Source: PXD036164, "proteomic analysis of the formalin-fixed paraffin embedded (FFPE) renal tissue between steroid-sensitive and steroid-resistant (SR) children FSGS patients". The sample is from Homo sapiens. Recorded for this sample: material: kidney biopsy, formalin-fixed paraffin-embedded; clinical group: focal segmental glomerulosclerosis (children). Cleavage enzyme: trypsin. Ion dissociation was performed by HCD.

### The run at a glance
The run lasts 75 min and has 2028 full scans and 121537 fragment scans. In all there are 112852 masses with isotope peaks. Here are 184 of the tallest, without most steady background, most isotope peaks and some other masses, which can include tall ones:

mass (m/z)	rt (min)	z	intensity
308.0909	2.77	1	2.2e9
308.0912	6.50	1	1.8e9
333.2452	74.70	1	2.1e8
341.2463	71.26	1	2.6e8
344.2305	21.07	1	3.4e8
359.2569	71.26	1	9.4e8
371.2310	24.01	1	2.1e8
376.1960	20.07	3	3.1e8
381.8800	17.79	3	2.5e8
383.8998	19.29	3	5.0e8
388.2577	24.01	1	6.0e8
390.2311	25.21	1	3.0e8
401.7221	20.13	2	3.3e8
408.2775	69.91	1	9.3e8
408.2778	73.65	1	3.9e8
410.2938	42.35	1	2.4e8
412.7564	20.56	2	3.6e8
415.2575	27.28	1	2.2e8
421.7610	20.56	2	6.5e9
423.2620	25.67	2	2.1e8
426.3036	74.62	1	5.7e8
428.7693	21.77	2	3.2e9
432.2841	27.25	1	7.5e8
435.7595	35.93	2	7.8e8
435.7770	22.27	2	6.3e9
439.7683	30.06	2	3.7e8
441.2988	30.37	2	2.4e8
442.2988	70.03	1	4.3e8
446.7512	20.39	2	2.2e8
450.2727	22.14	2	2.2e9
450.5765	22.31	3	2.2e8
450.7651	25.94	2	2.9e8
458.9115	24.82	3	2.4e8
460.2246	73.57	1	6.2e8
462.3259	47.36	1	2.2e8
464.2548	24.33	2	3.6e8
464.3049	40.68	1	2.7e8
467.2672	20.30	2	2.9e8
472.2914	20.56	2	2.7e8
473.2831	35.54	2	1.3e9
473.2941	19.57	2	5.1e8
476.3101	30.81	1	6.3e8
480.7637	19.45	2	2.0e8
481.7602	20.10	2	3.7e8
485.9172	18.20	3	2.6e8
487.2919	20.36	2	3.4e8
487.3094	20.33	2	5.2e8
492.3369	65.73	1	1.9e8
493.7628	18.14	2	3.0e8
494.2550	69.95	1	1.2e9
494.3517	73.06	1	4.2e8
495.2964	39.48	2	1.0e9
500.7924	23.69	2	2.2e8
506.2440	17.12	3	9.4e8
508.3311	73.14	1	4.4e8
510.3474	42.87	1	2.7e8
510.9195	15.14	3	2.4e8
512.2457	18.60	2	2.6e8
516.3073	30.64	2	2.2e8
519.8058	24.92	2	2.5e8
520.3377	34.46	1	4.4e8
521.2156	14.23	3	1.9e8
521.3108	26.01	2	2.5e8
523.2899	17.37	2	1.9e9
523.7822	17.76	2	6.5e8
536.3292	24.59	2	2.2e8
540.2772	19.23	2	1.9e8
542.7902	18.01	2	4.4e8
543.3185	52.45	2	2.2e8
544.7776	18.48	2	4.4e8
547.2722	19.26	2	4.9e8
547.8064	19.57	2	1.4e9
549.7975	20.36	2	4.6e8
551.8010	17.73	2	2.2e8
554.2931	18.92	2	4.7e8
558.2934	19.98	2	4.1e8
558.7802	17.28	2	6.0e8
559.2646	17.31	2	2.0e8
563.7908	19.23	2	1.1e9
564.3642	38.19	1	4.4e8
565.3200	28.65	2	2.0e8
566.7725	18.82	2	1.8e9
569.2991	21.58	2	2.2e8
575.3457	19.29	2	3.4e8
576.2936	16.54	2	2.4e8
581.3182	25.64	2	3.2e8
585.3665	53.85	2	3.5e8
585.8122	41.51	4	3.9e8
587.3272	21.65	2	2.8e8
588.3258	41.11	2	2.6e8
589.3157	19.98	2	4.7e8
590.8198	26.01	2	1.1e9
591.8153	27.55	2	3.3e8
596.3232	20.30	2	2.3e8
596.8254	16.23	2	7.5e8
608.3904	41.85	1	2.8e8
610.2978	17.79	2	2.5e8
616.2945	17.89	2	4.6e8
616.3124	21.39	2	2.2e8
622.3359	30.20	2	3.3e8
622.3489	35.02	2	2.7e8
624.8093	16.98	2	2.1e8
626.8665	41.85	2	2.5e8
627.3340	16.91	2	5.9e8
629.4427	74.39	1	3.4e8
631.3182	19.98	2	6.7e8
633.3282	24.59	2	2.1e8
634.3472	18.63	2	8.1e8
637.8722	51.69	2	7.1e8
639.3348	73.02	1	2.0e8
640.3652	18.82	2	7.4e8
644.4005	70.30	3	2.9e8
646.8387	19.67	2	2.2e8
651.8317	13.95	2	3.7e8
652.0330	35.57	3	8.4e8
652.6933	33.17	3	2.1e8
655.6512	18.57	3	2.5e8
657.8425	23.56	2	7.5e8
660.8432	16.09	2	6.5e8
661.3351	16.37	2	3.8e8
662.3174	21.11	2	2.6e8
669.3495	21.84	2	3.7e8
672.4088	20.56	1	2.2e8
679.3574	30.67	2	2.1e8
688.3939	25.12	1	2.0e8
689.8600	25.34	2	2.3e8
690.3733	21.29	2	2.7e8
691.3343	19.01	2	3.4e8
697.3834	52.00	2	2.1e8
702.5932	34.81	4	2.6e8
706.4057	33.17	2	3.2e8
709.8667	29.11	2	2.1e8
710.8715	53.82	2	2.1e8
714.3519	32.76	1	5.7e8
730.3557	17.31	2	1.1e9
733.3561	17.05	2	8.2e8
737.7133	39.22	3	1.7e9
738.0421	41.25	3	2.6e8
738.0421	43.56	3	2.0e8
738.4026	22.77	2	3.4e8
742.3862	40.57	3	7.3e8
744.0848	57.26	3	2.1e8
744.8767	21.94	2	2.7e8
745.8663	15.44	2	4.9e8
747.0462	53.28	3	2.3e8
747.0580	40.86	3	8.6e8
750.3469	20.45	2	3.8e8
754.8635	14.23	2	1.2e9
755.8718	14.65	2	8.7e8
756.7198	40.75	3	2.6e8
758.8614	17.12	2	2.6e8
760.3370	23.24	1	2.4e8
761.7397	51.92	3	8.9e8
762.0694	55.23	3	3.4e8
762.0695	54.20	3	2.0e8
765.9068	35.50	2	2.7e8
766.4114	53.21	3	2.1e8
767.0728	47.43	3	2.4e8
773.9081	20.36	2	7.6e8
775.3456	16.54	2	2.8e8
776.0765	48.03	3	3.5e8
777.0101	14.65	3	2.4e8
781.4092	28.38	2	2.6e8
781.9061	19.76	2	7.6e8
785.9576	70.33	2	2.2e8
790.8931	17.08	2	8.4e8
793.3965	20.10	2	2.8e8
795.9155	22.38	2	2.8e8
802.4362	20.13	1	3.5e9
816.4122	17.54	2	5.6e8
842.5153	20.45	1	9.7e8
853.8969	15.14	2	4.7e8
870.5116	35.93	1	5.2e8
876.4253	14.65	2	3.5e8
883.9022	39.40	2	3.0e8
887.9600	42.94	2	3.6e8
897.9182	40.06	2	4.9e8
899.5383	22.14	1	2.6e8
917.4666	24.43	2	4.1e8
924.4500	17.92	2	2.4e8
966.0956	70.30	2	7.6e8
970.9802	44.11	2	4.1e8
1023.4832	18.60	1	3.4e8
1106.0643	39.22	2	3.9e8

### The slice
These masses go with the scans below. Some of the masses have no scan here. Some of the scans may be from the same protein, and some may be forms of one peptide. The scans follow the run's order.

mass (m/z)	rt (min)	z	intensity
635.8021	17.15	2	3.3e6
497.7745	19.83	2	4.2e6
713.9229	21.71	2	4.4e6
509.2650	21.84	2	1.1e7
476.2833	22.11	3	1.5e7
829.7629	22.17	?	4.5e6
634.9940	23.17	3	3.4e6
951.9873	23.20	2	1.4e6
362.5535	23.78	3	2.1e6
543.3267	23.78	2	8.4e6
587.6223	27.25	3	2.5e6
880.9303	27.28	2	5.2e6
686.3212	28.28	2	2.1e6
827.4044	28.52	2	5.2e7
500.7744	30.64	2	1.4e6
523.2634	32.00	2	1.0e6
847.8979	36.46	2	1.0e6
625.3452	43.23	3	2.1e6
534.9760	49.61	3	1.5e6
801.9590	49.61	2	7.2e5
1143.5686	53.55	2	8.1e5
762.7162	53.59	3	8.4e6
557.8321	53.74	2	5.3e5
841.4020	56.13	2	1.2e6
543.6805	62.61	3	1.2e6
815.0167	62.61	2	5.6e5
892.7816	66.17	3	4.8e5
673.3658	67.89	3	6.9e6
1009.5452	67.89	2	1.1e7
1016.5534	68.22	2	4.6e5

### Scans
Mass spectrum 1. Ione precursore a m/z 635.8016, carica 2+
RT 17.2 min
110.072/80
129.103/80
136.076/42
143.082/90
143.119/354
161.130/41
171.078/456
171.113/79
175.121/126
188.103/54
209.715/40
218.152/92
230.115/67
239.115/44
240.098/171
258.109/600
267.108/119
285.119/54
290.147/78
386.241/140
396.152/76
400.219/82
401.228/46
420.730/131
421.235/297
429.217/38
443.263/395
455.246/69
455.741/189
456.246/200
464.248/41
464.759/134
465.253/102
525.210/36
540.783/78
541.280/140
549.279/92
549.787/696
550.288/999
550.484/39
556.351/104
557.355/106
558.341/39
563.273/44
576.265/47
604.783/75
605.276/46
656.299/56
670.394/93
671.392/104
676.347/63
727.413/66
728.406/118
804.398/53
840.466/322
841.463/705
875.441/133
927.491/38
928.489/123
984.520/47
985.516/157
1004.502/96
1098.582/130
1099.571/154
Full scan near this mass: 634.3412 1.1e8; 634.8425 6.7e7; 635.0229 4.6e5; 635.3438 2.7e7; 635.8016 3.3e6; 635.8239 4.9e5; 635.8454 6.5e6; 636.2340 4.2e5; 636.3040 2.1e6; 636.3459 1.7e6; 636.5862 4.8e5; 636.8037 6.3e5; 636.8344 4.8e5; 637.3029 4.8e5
Peak labels: y1 (175.121) | y5 (676.347) | y6 (804.398) | y7 (875.441) | y8 (1004.502) | b2 (267.108) | b3 (396.152) | y7-H2O^2 (429.217) | a2 (239.115) | imm(H) (110.072)
Leading candidate: (fo)-THEAQIQEMR
Confidence in the match: 20%
Other possibilities: T(fo)HEAQIQEMR (5%); something else (75%)
Positional isomers that this scan does not fully resolve.
Source protein: Myosin-9 (MYH9, P35579), if the peptide is right

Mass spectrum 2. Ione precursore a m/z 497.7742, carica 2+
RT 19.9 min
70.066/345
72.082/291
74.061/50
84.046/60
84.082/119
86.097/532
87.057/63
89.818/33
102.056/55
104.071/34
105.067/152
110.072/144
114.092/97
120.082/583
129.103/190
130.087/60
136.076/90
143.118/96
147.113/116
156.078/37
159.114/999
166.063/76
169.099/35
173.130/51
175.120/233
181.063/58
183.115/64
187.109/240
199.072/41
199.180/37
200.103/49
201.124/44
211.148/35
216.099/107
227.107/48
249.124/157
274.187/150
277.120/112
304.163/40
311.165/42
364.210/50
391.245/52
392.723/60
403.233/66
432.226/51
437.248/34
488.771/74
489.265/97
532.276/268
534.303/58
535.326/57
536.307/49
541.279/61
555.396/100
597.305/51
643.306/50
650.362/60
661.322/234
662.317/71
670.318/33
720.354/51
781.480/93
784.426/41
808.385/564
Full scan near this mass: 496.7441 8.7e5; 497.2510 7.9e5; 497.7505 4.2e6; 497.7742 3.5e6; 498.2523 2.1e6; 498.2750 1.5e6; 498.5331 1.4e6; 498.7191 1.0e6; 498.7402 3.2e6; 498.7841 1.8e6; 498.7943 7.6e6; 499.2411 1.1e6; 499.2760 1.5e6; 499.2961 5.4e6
Peak labels: no assignments
Leading candidate: no reliable match

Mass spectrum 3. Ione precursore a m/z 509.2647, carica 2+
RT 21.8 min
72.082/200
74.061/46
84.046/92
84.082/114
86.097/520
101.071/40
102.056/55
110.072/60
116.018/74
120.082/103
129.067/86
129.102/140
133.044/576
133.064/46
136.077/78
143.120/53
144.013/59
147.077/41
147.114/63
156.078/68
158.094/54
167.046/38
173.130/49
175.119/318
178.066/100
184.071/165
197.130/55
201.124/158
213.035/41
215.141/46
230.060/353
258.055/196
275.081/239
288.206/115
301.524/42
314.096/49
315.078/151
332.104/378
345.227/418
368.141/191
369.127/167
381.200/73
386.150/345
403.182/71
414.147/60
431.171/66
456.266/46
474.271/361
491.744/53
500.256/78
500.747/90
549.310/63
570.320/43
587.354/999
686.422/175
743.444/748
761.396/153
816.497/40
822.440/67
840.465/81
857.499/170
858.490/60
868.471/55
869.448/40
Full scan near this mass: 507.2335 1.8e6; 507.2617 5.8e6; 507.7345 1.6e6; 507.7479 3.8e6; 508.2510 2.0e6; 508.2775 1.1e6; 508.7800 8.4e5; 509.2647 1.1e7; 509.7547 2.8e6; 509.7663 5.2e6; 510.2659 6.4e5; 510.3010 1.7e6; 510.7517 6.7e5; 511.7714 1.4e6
Peak labels: y1 (175.119) | y2 (288.206) | y3 (345.227) | y4 (474.271) | y5 (587.354) | y6 (686.422) | y7 (743.444) | y8 (857.499) | b2 (275.081) | b3 (332.104) | b4 (431.171) | y1-NH3 (158.094) | y4-H2O (456.266) | y5-NH3 (570.320) | y8-NH3 (840.465) | b2-NH3 (258.055) | b3-H2O (314.096) | b3-NH3 (315.078) | b4-NH3 (414.147) | a1 (133.044) | p-H2O^2 (500.256) | p-NH3^2 (500.747) | imm(V) (72.082) | imm(E-H2O) (84.046) | imm(L/I) (86.097) | imm(E) (102.056)
Leading candidate: C(cam)NGVLEGIR
Confidence in the match: 99%
Other possibilities: none
Source protein: Myosin-9 (MYH9, P35579) (or a close relative)

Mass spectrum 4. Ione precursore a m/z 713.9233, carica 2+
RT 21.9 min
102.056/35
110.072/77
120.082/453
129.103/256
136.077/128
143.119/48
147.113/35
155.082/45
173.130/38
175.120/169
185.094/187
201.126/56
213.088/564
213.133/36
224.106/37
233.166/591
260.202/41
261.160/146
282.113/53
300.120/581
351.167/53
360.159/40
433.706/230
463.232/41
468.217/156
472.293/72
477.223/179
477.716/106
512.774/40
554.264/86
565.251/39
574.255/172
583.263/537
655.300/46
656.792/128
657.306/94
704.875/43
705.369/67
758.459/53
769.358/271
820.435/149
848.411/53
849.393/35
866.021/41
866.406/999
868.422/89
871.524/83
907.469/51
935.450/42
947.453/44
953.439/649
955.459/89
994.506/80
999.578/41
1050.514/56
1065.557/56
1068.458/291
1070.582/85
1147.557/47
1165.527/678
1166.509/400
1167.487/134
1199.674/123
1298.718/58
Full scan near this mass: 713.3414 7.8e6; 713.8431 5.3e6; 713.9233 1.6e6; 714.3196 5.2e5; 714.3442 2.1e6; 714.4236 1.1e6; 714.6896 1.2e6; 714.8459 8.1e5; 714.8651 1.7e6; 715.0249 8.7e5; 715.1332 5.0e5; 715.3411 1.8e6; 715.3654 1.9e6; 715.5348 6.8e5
Peak labels: y2 (260.202) | y7 (871.524) | y8 (999.578) | y10 (1199.674) | y11 (1298.718) | y1-H2O (143.119) | imm(E) (102.056)
Leading candidate: KVEAQLQELQVK(me)
Confidence in the match: 20%
Other possibilities: KVEAQLQE(me)LQVK (10%); something else (70%)
Positional isomers that this scan does not fully resolve.
Source protein: Myosin-9 (MYH9, P35579), if the peptide is right

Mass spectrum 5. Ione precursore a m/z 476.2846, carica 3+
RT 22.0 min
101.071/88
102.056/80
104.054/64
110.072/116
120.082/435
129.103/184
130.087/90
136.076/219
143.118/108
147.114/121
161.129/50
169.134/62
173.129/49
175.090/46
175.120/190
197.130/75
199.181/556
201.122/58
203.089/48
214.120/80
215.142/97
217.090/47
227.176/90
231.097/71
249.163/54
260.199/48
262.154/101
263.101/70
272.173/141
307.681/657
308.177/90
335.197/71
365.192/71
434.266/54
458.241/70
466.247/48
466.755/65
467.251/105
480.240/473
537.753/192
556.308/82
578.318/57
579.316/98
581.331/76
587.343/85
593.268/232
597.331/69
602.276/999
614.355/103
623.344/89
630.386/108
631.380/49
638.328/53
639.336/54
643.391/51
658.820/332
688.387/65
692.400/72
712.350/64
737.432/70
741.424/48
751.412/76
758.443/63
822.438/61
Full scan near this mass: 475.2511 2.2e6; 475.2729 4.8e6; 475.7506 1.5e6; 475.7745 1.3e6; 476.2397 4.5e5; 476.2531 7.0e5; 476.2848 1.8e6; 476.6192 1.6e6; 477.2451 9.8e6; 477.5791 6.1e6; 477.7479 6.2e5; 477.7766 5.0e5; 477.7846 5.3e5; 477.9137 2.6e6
Peak labels: y1 (147.114) | y5 (630.386) | y6 (758.443) | b5 (556.308) | b6^2 (335.197) | y1-H2O (129.103) | y1-NH3 (130.087) | y6-NH3 (741.424) | imm(Q) (101.071) | imm(E) (102.056)
Leading candidate: KVEAQLQE(me)LQVK
Confidence in the match: 30%
Other possibilities: KVEAQLQELQVK(me) (5%); something else (65%)
Positional isomers that this scan does not fully resolve.
Source protein: Myosin-9 (MYH9, P35579), if the peptide is right

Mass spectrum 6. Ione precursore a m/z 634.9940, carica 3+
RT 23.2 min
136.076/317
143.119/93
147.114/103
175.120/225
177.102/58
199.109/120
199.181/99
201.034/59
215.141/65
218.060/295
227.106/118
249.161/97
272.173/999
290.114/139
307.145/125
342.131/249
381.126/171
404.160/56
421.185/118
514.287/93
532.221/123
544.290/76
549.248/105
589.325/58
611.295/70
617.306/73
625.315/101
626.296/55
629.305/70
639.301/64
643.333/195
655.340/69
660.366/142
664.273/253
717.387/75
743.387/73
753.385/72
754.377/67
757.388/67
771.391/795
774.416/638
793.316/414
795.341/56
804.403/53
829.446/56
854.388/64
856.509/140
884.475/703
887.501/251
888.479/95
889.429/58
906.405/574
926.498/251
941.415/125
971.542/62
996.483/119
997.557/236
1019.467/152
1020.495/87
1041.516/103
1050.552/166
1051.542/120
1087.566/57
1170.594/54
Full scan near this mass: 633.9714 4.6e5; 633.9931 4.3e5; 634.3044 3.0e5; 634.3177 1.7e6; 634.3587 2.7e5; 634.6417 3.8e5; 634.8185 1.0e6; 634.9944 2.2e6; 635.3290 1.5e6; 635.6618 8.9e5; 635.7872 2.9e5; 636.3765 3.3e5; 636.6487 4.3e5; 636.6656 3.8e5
Peak labels: y1 (147.114) | y2 (307.145) | y3 (421.185) | y4 (549.248) | y5 (664.273) | y6 (793.316) | y7 (906.405) | b4 (514.287) | b5 (643.333) | b6 (771.391) | b7 (884.475) | b8 (997.557) | y2-NH3 (290.114) | y3-NH3 (404.160) | y4-NH3 (532.221) | b5-H2O (625.315) | b5-NH3 (626.296) | b6-H2O (753.385) | p-NH3^3 (629.305)
Leading candidate: K(me)LEEEQIILEDQNC(cam)K
Confidence in the match: 80%
Other possibilities: something else (20%)
Source protein: Myosin-9 (MYH9, P35579), if the peptide is right

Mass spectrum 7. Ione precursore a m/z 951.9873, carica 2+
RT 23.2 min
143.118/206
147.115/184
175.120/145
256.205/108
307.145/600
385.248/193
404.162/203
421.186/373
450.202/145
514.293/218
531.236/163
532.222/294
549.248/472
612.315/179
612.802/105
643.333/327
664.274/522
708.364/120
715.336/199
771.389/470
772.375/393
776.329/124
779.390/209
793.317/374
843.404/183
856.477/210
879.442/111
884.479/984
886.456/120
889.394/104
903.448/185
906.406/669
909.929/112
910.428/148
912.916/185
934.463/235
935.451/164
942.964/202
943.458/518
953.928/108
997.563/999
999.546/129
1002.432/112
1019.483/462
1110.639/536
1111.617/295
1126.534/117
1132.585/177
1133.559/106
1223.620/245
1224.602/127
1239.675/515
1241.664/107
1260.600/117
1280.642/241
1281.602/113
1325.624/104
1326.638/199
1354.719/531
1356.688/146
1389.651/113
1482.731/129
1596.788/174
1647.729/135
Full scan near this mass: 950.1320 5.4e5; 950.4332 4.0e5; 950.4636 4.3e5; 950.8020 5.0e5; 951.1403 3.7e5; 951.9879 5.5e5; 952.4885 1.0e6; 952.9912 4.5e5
Peak labels: y1 (147.115) | y2 (307.145) | y3 (421.186) | y4 (549.248) | y5 (664.274) | y6 (793.317) | y7 (906.406) | y8 (1019.483) | y9 (1132.585) | y10 (1260.600) | y11 (1389.651) | y13 (1647.729) | b2 (256.205) | b3 (385.248) | b4 (514.293) | b5 (643.333) | b6 (771.389) | b7 (884.479) | b8 (997.563) | b9 (1110.639) | b10 (1239.675) | b11 (1354.719) | b13 (1596.788) | y3-NH3 (404.162) | y4-H2O (531.236) | y4-NH3 (532.222) | a7 (856.477) | p-H2O^2 (942.964) | p-NH3^2 (943.458)
Leading candidate: K(me)LEEEQIILEDQNC(cam)K
Confidence in the match: 90%
Other possibilities: none
Source protein: Myosin-9 (MYH9, P35579)

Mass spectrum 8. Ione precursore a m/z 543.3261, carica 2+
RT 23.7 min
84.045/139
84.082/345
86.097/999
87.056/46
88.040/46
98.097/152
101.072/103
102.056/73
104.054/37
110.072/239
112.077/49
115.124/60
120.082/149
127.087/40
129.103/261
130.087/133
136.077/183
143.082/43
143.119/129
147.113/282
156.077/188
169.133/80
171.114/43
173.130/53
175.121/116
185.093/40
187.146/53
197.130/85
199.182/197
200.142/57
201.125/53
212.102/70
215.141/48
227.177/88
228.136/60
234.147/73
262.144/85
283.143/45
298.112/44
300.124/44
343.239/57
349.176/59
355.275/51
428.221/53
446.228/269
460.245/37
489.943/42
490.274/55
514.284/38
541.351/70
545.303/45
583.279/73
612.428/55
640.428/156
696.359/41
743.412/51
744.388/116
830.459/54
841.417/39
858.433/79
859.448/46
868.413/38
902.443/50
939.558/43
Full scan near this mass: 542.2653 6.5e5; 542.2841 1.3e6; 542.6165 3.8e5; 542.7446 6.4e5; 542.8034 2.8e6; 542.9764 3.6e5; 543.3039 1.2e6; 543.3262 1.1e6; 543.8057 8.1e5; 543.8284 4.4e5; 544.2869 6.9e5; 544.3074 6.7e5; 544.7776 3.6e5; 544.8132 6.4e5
Peak labels: y1 (147.113) | y2 (262.144) | y3 (349.176) | y4 (446.228) | y5 (545.303) | y7 (830.459) | b3 (355.275) | b4 (541.351) | b5 (640.428) | b8 (939.558) | y1-H2O (129.103) | y1-NH3 (130.087) | y4-H2O (428.221) | a1 (115.124) | a5 (612.428) | internal PSD (300.124) | imm(K-NH3) (84.082) | imm(L/I) (86.097) | imm(D) (88.040)
Leading candidate: K(me)LVWVPSDK
Confidence in the match: 90%
Other possibilities: none
Source protein: Myosin-9 (MYH9, P35579)

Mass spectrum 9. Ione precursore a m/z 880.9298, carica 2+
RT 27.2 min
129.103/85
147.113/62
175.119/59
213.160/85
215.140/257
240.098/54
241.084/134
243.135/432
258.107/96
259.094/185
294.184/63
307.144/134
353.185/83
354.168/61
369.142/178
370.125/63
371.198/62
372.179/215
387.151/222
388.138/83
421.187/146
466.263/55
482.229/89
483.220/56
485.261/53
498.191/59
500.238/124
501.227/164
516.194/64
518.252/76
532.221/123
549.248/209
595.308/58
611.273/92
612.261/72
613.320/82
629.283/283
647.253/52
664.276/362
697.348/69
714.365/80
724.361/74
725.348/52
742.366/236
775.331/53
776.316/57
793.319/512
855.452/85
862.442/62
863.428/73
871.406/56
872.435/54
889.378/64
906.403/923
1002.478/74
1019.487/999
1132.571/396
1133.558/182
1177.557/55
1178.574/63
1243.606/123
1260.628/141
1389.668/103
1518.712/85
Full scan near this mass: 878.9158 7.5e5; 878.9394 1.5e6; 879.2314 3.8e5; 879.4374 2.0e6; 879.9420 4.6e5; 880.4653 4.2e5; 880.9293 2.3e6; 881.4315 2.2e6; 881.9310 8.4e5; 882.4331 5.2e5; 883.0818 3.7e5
Relative to scan 7, this peptide measures about 142.12 Da lighter. Shared peaks include scan 7's y4, y5, y6, y7, y8, y9, y10 and y11. Shifted by that mass: scan 7's b3 to 243.135 (b2 here), b4 to 372.179 (b3 here), b5 to 501.227 (b4 here), b6 to 629.283 (b5 here), b7 to 742.366 (b6 here).
Peak labels: y1 (147.113) | y2 (307.144) | y3 (421.187) | y4 (549.248) | y5 (664.276) | y6 (793.319) | y7 (906.403) | y8 (1019.487) | y9 (1132.571) | y10 (1260.628) | y11 (1389.668) | y12 (1518.712) | b2 (243.135) | b3 (372.179) | b4 (501.227) | b5 (629.283) | b6 (742.366) | b7 (855.452) | y1-H2O (129.103) | y4-NH3 (532.221) | y5-NH3 (647.253) | y7-NH3 (889.378) | y10-NH3 (1243.606) | b3-H2O (354.168) | b5-H2O (611.273) | b5-NH3 (612.261) | b6-H2O (724.361) | a2 (215.140) | internal EE-H2O (241.084) | internal EE (259.094) | internal EQI-H2O (353.185) | internal EEQ-H2O (369.142) | internal EEE-H2O (370.125) | internal EQI (371.198) | internal EEQ (387.151) | internal EEE (388.138) | internal EEQI (500.238) | internal EEEQ (516.194)
Leading candidate: LEEEQIILEDQNC(cam)K
Confidence in the match: 99%
Other possibilities: none
Source protein: Myosin-9 (MYH9, P35579)

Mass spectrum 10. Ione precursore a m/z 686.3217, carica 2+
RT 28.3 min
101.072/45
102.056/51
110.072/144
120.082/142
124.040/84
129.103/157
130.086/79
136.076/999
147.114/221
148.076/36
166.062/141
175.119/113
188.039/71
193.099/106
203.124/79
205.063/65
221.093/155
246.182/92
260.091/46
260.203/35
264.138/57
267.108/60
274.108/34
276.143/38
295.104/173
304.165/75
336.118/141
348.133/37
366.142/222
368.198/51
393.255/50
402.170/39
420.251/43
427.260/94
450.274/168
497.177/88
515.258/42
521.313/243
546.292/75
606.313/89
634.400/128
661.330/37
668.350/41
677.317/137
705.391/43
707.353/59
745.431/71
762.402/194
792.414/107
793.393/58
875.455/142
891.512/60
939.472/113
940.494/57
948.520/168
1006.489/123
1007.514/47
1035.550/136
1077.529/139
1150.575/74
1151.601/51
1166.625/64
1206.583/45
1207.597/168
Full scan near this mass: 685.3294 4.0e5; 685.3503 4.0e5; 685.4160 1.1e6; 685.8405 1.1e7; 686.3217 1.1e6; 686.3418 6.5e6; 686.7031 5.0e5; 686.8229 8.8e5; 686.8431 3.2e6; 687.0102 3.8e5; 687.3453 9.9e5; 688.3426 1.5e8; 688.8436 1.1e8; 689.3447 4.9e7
Peak labels: y1 (175.119) | y2 (304.165) | y4 (546.292) | y7 (875.455) | y8 (1006.489) | y9 (1077.529) | y10 (1206.583) | b1 (166.062) | b2 (295.104) | b3 (366.142) | b4 (497.177) | b3-H2O (348.133) | a2 (267.108) | p-H2O^2 (677.317) | imm(E) (102.056) | imm(H) (110.072)
Leading candidate: (fo)-HEAMITDLEER
Confidence in the match: 90%
Other possibilities: none
Source protein: Myosin-9 (MYH9, P35579)

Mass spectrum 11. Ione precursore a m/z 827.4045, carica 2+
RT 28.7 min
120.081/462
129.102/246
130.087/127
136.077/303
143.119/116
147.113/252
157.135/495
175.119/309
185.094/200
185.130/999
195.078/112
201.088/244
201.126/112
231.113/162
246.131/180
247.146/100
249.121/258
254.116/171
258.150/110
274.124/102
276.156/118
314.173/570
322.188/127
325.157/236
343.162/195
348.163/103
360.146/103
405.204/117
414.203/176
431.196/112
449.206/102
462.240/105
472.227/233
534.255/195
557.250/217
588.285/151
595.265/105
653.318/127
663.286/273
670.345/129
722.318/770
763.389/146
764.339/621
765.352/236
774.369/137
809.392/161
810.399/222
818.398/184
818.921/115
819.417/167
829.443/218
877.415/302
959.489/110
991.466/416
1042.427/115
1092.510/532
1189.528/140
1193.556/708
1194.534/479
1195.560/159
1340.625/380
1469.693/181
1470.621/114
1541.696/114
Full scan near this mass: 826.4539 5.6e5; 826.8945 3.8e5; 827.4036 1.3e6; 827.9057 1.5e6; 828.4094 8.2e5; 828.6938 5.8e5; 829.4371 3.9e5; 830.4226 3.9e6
Peak labels: y1 (147.113) | y2 (276.156) | y3 (405.204) | y5 (663.286) | y6 (764.339) | y7 (877.415) | y8 (991.466) | y9 (1092.510) | y10 (1193.556) | y11 (1340.625) | y12 (1469.693) | b2 (185.130) | b3 (314.173) | y1-H2O (129.102) | y1-NH3 (130.087) | y2-H2O (258.150) | y10-H2O^2 (588.285) | a2 (157.135) | p-H2O^2 (818.398) | internal AE (201.088) | internal AEFT (449.206) | imm(F) (120.081)
Leading candidate: IAEFTTNLTEEEEK
Confidence in the match: 99%
Other possibilities: none
Source protein: Myosin-9 (MYH9, P35579)

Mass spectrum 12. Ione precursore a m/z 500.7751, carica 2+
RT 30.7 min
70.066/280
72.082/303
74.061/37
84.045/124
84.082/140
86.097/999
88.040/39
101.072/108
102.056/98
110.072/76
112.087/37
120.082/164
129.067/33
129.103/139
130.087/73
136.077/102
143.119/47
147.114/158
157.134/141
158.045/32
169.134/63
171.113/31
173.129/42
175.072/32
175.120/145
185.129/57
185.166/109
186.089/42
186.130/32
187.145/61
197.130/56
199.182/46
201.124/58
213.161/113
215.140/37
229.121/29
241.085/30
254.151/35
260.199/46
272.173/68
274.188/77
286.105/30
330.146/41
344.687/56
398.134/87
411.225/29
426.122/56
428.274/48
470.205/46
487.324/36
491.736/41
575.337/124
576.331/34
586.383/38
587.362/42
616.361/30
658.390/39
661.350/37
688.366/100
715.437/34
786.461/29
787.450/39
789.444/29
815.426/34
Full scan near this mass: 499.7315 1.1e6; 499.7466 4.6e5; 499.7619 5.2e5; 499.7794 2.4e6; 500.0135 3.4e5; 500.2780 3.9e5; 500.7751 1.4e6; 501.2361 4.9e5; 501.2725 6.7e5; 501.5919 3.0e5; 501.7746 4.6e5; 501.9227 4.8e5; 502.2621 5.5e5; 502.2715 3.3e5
Peak labels: y1 (147.114) | y2 (260.199) | y4 (487.324) | y6 (715.437) | b1 (158.045) | b2 (286.105) | y1-H2O (129.103) | y1-NH3 (130.087) | imm(V) (72.082) | imm(E-H2O) (84.045) | imm(K-NH3) (84.082) | imm(L/I) (86.097) | imm(Q) (101.072) | imm(E) (102.056)
Leading candidate: (fo)-EQEVNILK
Confidence in the match: 75%
Other possibilities: something else (25%)
Source protein: Myosin-9 (MYH9, P35579), if the peptide is right

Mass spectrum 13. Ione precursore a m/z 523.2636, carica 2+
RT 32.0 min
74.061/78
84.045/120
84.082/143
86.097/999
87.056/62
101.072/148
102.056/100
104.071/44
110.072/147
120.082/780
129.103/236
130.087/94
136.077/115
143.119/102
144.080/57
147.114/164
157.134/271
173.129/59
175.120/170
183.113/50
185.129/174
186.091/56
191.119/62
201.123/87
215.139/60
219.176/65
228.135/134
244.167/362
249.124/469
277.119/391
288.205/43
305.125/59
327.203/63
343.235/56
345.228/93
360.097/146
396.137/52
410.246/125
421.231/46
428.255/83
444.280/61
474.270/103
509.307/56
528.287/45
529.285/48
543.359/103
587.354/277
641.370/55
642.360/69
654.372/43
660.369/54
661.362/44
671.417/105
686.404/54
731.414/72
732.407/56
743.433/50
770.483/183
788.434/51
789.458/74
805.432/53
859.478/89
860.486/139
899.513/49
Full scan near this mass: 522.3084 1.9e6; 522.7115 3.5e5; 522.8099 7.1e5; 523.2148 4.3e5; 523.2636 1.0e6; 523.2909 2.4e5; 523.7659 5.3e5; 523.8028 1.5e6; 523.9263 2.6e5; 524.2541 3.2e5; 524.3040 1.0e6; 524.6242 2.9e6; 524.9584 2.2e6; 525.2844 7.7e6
Relative to scan 3, this peptide measures about 28.00 Da heavier. Recurring here: that scan's y1, y2, y3, y4 and y5. Shifted by that mass: scan 3's b3 to 360.097.
Peak labels: y1 (175.120) | y2 (288.205) | y3 (345.228) | y4 (474.270) | y5 (587.354) | b3 (360.097) | imm(E-H2O) (84.045) | imm(L/I) (86.097) | imm(N) (87.056) | imm(E) (102.056)
Leading candidate: (fo)-C(cam)NGVLEGIR
Confidence in the match: 75%
Other possibilities: something else (25%)
Source protein: Myosin-9 (MYH9, P35579) (or a close relative), if the peptide is right

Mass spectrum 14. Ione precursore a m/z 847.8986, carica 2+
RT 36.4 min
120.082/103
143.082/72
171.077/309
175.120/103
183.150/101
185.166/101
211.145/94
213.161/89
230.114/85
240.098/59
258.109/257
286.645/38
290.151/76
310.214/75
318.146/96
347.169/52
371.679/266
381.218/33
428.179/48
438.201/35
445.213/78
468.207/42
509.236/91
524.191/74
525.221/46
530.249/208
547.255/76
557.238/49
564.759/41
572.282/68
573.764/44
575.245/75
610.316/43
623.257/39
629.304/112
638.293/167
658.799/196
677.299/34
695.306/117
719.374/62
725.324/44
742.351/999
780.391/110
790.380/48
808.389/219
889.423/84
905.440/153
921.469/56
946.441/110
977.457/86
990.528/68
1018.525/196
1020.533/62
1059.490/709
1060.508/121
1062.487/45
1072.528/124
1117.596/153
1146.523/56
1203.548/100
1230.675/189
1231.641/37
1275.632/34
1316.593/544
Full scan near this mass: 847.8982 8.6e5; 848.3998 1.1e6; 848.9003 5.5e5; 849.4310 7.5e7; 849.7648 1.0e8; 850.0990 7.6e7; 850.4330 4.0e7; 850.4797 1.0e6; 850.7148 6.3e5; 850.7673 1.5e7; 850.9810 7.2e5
Peak labels: y1 (175.120) | y2 (290.151) | y3 (347.169) | b3 (258.109) | b5 (468.207) | b6 (525.221) | b3-H2O (240.098) | a3 (230.114)
Leading candidate: AEGPP(ox)GP(ox)P(ox)GDRGP(ox)VGDR
Confidence in the match: 15%
Other possibilities: AEGP(ox)P(ox)GPP(ox)GDRGP(ox)VGDR (10%); AEGP(ox)P(ox)GP(ox)P(ox)GDRGPVGDR (5%); something else (70%)
Positional isomers that this scan does not fully resolve.
Source protein: Collagen alpha-1(XXVII) chain (COL27A1, Q8IZC6), if the peptide is right

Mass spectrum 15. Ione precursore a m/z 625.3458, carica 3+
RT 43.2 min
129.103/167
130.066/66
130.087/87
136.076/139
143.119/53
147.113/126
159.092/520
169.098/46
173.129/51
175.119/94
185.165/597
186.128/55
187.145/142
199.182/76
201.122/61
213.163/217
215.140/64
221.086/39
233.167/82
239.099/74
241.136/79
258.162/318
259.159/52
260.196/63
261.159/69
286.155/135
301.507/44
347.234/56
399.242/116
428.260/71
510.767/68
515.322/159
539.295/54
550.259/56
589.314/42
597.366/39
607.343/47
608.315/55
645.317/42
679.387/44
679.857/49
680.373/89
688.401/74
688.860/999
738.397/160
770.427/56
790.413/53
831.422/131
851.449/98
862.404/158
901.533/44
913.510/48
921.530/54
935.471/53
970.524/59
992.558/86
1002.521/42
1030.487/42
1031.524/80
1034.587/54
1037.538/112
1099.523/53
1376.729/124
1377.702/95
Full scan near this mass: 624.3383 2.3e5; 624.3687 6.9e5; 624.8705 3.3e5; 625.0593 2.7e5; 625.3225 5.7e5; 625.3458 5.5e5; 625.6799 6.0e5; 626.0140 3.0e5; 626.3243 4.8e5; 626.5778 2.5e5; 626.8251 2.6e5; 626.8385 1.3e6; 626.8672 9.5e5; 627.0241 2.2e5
Peak labels: y1 (147.113) | y2 (260.196) | y3 (347.234) | y5 (515.322) | y5^2 (258.162) | y9 (935.471) | y10^2 (539.295) | y13 (1376.729) | y13^2 (688.860) | y14^2 (738.397) | y15^2 (831.422) | b2 (213.163) | b3 (399.242) | y1-H2O (129.103) | y1-NH3 (130.087) | y4-NH3^2 (201.122) | y13-H2O^2 (679.857) | b8-H2O (921.530) | a2 (185.165) | internal PA (169.098) | internal VW (286.155) | imm(W) (159.092)
Leading candidate: LVWVPSDK(me)SGFEPASLK
Confidence in the match: 60%
Other possibilities: LVWVPSDKSGFE(me)PASLK (15%); LVWVPSD(me)KSGFEPASLK (5%); something else (20%)
Positional isomers that this scan does not fully resolve.
Source protein: Myosin-9 (MYH9, P35579)

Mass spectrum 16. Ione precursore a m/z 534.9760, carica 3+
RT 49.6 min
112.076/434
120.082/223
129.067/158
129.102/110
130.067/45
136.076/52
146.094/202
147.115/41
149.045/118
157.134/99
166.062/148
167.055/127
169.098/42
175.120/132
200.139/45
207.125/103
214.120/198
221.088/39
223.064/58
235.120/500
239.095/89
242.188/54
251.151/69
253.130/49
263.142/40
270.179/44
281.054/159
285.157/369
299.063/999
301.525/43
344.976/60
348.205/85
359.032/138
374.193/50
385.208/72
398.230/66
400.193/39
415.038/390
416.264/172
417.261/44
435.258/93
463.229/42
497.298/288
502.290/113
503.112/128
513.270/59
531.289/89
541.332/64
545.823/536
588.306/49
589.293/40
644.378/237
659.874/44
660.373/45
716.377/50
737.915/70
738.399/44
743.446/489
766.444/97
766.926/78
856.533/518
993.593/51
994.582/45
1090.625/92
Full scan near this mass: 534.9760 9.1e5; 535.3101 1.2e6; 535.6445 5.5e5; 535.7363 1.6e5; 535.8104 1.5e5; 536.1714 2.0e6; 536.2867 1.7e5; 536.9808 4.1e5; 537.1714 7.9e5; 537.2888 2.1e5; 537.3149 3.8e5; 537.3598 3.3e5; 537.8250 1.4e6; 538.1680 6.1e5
Peak labels: y1 (175.120) | y3 (416.264) | y4 (531.289) | y5 (644.378) | y6 (743.446) | y7 (856.533) | y8 (993.593) | y8^2 (497.298) | y9 (1090.625) | y9^2 (545.823) | y11^2 (659.874) | y12^2 (737.915) | y13^2 (766.444) | b2 (129.067) | b3 (285.157) | b5 (513.270) | b7^2 (374.193) | internal PHL (348.205) | internal K(fo)LD (385.208) | internal LDPH (463.229) | y11^2 M+1 (660.373)
Leading candidate: AGK(fo)LDPHLVLDQLR
Confidence in the match: 85%
Other possibilities: something else (15%)
Source protein: Myosin-9 (MYH9, P35579) (or a close relative)

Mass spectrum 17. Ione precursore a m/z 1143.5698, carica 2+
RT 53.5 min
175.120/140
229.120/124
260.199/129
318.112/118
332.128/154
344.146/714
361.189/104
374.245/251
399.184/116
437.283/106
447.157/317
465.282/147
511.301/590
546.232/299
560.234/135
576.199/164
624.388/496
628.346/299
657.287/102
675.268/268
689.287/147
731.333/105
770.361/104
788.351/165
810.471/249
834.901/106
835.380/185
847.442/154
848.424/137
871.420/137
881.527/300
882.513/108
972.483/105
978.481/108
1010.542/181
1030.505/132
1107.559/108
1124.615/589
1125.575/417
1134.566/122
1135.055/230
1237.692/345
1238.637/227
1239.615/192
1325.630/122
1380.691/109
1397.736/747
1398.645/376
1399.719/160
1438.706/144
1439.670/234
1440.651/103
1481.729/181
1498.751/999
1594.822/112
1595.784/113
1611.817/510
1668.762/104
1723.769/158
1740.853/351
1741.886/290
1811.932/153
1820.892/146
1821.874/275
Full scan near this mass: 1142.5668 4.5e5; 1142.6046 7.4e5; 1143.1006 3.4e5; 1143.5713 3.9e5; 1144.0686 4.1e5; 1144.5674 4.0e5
Peak labels: y2 (260.199) | y3 (374.245) | y4 (511.301) | y5 (624.388) | y7 (810.471) | y8 (881.527) | y10 (1124.615) | y11 (1237.692) | y12 (1397.736) | y13 (1498.751) | y16 (1811.932) | b2 (229.120) | b3 (344.146) | b5 (546.232) | b6 (675.268) | b7 (788.351) | y12-NH3 (1380.691) | y13-NH3 (1481.729) | y14-NH3 (1594.822) | p-H2O^2 (1134.566) | p-NH3^2 (1135.055) | internal DMA (318.112) | internal MAE (332.128) | internal EDMA (447.157)
Leading candidate: VEDMAELTC(cam)LNEASVLHNLK
Confidence in the match: 99%
Other possibilities: none
Source protein: Myosin-9 (MYH9, P35579) (or a close relative)

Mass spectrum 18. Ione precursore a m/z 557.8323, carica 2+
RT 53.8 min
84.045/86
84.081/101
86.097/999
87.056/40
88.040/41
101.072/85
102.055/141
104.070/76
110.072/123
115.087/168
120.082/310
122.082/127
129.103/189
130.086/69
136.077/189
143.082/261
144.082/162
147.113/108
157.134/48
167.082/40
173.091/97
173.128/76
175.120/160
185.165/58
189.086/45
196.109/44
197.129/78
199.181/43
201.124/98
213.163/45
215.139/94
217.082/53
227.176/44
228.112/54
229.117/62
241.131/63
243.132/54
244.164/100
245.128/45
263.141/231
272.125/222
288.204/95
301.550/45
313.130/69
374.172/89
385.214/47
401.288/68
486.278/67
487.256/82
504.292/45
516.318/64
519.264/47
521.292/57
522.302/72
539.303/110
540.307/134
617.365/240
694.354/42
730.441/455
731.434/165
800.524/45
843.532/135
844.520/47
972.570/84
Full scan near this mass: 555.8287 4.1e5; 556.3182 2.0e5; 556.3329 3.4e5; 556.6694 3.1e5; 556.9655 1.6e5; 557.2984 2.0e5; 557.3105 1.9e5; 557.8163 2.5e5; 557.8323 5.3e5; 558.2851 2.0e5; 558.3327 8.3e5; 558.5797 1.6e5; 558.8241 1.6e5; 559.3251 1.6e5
Peak labels: y1 (175.120) | y2 (288.204) | y3 (401.288) | y4 (516.318) | y5 (617.365) | y6 (730.441) | y7 (843.532) | y8 (972.570) | y9^2 (522.302) | b2 (143.082) | b3 (272.125) | b4 (385.214) | a2 (115.087) | internal TD-CO (189.086) | internal IT-H2O (197.129) | internal II-CO (199.181) | internal DL-CO (201.124) | internal IT (215.139) | internal TD (217.082) | internal II (227.176) | internal DL (229.117) | internal EI (243.132) | imm(E-H2O) (84.045) | imm(L/I) (86.097) | imm(D) (88.040) | imm(E) (102.055)
Leading candidate: AAEIITDLLR
Confidence in the match: 99%
Other possibilities: none
Source protein: Far upstream element-binding protein 1 (FUBP1, Q96AE4)

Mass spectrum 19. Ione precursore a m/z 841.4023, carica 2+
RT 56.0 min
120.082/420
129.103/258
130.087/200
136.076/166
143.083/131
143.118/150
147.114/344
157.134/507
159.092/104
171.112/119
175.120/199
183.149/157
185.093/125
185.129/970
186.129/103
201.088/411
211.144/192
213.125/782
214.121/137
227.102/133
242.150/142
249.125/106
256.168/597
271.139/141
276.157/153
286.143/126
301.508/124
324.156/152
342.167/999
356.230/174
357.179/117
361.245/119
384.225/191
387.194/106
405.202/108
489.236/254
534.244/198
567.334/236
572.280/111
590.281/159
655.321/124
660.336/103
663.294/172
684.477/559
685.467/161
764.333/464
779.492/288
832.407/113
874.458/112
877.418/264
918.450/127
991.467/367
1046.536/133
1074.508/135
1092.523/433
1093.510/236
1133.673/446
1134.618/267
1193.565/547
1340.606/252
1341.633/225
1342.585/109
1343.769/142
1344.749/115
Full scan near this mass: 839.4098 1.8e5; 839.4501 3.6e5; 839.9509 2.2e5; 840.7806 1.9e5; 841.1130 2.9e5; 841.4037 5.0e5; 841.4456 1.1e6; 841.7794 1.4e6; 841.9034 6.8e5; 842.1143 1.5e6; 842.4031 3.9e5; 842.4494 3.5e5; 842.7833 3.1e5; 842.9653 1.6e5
Against scan 11, the neutral mass is about 28.00 Da heavier. The peaks in common include that scan's y3, y5, y6, y7, y8, y9, y10 and y11. Moved by the same mass: scan 11's b2 to 213.125, b3 to 342.167.
Peak labels: y1 (147.114) | y2 (276.157) | y3 (405.202) | y4 (534.244) | y5 (663.294) | y6 (764.333) | y7 (877.418) | y8 (991.467) | y9 (1092.523) | y10 (1193.565) | y11 (1340.606) | b2 (213.125) | b3 (342.167) | b4 (489.236) | b5 (590.281) | b8 (918.450) | y1-H2O (129.103) | y1-NH3 (130.087) | y3-H2O (387.194) | y9-H2O (1074.508) | b3-H2O (324.156) | b5-H2O (572.280) | a2 (185.129) | p-H2O^2 (832.407) | internal AE (201.088) | internal FT (249.125) | imm(F) (120.082)
Leading candidate: (fo)-IAEFTTNLTEEEEK
Confidence in the match: 80%
Other possibilities: something else (20%)
Source protein: Myosin-9 (MYH9, P35579), if the peptide is right

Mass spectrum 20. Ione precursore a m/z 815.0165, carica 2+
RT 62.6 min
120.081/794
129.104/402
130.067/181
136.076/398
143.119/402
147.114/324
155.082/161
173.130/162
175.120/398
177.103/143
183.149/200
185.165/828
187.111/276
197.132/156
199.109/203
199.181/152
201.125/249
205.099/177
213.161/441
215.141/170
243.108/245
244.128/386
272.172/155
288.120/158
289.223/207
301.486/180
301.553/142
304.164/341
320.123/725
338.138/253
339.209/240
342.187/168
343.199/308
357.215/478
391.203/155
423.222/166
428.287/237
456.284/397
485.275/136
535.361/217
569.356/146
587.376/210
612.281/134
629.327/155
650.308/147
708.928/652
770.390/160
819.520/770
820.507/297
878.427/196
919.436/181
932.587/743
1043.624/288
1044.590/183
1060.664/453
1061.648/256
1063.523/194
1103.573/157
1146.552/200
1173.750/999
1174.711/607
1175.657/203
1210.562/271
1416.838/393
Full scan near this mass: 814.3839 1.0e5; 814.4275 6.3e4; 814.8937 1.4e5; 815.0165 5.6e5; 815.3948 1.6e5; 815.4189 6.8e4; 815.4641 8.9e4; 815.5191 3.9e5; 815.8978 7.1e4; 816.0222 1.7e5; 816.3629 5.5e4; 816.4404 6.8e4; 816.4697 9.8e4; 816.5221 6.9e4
Peak labels: y1 (147.114) | y2 (289.223) | y4 (535.361) | y7 (819.520) | y8 (932.587) | y9 (1060.664) | y10 (1173.750) | y10^2 (587.376) | y13 (1416.838) | y13^2 (708.928) | b2 (213.161) | b4 (357.215) | b5 (456.284) | b6 (569.356) | y1-H2O (129.104) | y9-NH3 (1043.624) | b4-H2O (339.209) | a2 (185.165) | a5 (428.287) | internal IS-CO (173.130) | internal IS (201.125) | internal SGV (244.128) | imm(F) (120.081)
Leading candidate: VISGVLQLGNIVFK(me)K
Confidence in the match: 90%
Other possibilities: none
Source protein: Myosin-9 (MYH9, P35579)

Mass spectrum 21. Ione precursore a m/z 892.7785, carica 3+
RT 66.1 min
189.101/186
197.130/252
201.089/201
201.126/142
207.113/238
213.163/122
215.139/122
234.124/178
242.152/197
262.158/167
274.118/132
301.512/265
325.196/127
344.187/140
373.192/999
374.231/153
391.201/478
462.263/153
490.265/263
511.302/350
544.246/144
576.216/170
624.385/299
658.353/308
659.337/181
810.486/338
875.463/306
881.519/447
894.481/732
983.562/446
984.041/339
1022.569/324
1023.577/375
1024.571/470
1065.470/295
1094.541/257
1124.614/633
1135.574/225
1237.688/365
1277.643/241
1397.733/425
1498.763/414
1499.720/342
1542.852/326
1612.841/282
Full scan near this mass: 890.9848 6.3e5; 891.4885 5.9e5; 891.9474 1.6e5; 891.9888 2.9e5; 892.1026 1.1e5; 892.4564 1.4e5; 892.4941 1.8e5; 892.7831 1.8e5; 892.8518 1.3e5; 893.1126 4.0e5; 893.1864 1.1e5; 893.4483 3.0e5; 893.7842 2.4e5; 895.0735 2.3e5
Peak labels: y4 (511.302) | y5 (624.385) | y7 (810.486) | y8 (881.519) | y10 (1124.614) | y11 (1237.688) | y12 (1397.733) | y13 (1498.763) | b3 (391.201) | b4 (490.265) | b9 (1065.470) | b3-H2O (373.192)
Leading candidate: (fo)-FSKVEDMAELTC(cam)LNEASVLHNLK
Confidence in the match: 50%
Other possibilities: FSK(fo)VEDMAELTC(cam)LNEASVLHNLK (40%); something else (10%)
Positional isomers that this scan does not fully resolve.
Source protein: Myosin-9 (MYH9, P35579) (or a close relative)

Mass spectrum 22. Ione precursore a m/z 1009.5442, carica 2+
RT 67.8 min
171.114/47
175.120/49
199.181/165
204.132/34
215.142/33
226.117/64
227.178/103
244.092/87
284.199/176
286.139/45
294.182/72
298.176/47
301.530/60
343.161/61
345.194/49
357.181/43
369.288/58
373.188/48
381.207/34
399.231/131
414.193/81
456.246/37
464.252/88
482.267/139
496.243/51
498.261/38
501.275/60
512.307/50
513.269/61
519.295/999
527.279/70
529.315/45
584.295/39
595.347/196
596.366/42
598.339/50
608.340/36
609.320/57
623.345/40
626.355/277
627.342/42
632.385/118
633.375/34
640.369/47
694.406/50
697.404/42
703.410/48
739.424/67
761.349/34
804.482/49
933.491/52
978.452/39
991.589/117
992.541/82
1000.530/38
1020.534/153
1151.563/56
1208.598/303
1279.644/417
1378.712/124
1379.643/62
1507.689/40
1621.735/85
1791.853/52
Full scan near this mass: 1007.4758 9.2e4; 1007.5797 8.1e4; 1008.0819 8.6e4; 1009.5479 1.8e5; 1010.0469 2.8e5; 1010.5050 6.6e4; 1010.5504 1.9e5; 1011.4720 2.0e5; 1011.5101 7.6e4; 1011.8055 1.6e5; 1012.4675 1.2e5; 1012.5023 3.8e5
Peak labels: y2 (294.182) | y5 (519.295) | y6 (632.385) | y7 (703.410) | y9 (933.491) | y10 (1020.534) | y11 (1151.563) | y12 (1208.598) | y13 (1279.644) | y14 (1378.712) | b2 (227.178) | b3 (284.199) | b5 (512.307) | b6 (640.369) | b7 (739.424) | b6-NH3 (623.345) | a2 (199.181) | p-H2O^2 (1000.530) | internal IG (171.114) | internal PGA (226.117) | internal DQ (244.092) | internal GLD (286.139) | internal DQV (343.161) | internal LDQ (357.181) | internal PGAF (373.188) | internal LDQV (456.246)
Leading candidate: IIGLDQVAGMSETALPGAFK
Confidence in the match: 99%
Other possibilities: none
Source protein: Myosin-9 (MYH9, P35579)

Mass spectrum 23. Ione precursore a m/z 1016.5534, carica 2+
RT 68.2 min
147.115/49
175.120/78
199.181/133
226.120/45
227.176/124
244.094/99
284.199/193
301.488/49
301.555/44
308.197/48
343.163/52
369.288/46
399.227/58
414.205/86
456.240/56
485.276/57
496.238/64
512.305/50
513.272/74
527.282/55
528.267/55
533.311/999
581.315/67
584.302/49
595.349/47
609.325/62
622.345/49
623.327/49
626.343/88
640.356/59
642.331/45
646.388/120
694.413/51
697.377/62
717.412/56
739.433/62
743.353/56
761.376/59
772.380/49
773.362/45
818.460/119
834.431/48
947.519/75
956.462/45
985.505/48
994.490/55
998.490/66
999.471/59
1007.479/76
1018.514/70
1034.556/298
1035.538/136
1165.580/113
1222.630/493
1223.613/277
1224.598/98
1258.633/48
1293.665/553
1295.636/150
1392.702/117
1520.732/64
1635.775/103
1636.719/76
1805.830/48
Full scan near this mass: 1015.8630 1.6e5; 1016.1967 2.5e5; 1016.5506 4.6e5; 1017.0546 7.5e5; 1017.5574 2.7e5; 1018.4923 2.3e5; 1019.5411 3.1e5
Peak labels: no assignments
Leading candidate: not identified

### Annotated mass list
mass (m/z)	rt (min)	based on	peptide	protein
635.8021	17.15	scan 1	(fo)-THEAQIQEMR (only a guess)	MYH9, if the peptide is right
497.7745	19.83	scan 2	unknown	-
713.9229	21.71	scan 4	KVEAQLQELQVK(me) (only a guess)	MYH9, if the peptide is right
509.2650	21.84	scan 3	C(cam)NGVLEGIR	MYH9 (or a close relative)
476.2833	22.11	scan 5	KVEAQLQE(me)LQVK (only a guess)	MYH9, if the peptide is right
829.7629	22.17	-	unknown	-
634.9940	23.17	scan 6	K(me)LEEEQIILEDQNC(cam)K (uncertain)	MYH9, if the peptide is right
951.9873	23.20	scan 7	K(me)LEEEQIILEDQNC(cam)K	MYH9
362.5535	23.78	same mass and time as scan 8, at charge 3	K(me)LVWVPSDK	MYH9
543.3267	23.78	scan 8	K(me)LVWVPSDK	MYH9
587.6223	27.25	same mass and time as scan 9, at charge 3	LEEEQIILEDQNC(cam)K	MYH9
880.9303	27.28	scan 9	LEEEQIILEDQNC(cam)K	MYH9
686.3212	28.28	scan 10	(fo)-HEAMITDLEER	MYH9
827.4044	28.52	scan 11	IAEFTTNLTEEEEK	MYH9
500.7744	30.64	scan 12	(fo)-EQEVNILK (uncertain)	MYH9, if the peptide is right
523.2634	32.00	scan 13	(fo)-C(cam)NGVLEGIR (uncertain)	MYH9 (or a close relative), if the peptide is right
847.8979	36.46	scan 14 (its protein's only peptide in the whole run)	AEGPP(ox)GP(ox)P(ox)GDRGP(ox)VGDR (only a guess)	COL27A1, if the peptide is right (rests on one peptide)
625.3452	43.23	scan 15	LVWVPSDK(me)SGFEPASLK (site uncertain)	MYH9
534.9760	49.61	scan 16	AGK(fo)LDPHLVLDQLR	MYH9 (or a close relative)
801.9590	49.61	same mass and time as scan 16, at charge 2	AGK(fo)LDPHLVLDQLR	MYH9 (or a close relative)
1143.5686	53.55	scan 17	VEDMAELTC(cam)LNEASVLHNLK	MYH9 (or a close relative)
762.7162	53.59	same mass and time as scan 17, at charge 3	VEDMAELTC(cam)LNEASVLHNLK	MYH9 (or a close relative)
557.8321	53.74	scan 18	AAEIITDLLR	FUBP1
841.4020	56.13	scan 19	(fo)-IAEFTTNLTEEEEK (uncertain)	MYH9, if the peptide is right
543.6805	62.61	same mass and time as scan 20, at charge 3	VISGVLQLGNIVFK(me)K	MYH9
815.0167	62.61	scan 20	VISGVLQLGNIVFK(me)K	MYH9
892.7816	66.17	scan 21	(fo)-FSKVEDMAELTC(cam)LNEASVLHNLK (site uncertain)	MYH9 (or a close relative)
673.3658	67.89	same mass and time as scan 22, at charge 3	IIGLDQVAGMSETALPGAFK	MYH9
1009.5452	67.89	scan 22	IIGLDQVAGMSETALPGAFK	MYH9
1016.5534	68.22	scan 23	unknown	-

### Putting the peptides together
- Scans 3, 7, 8, 9, 10, 11, 15, 16, 17, 20, 21 and 22: 12 peptides of Myosin-9 (MYH9, P35579). These scans cover residues 30-47, 80-102, 342-356, 618-637, 680-702, 975-989, 1001-1014 and 1025-1035 of its 1960 residues. 4 of the peptides could also come from a close relative. Scans 1, 4, 5, 6, 12, 13 and 19 may belong here too.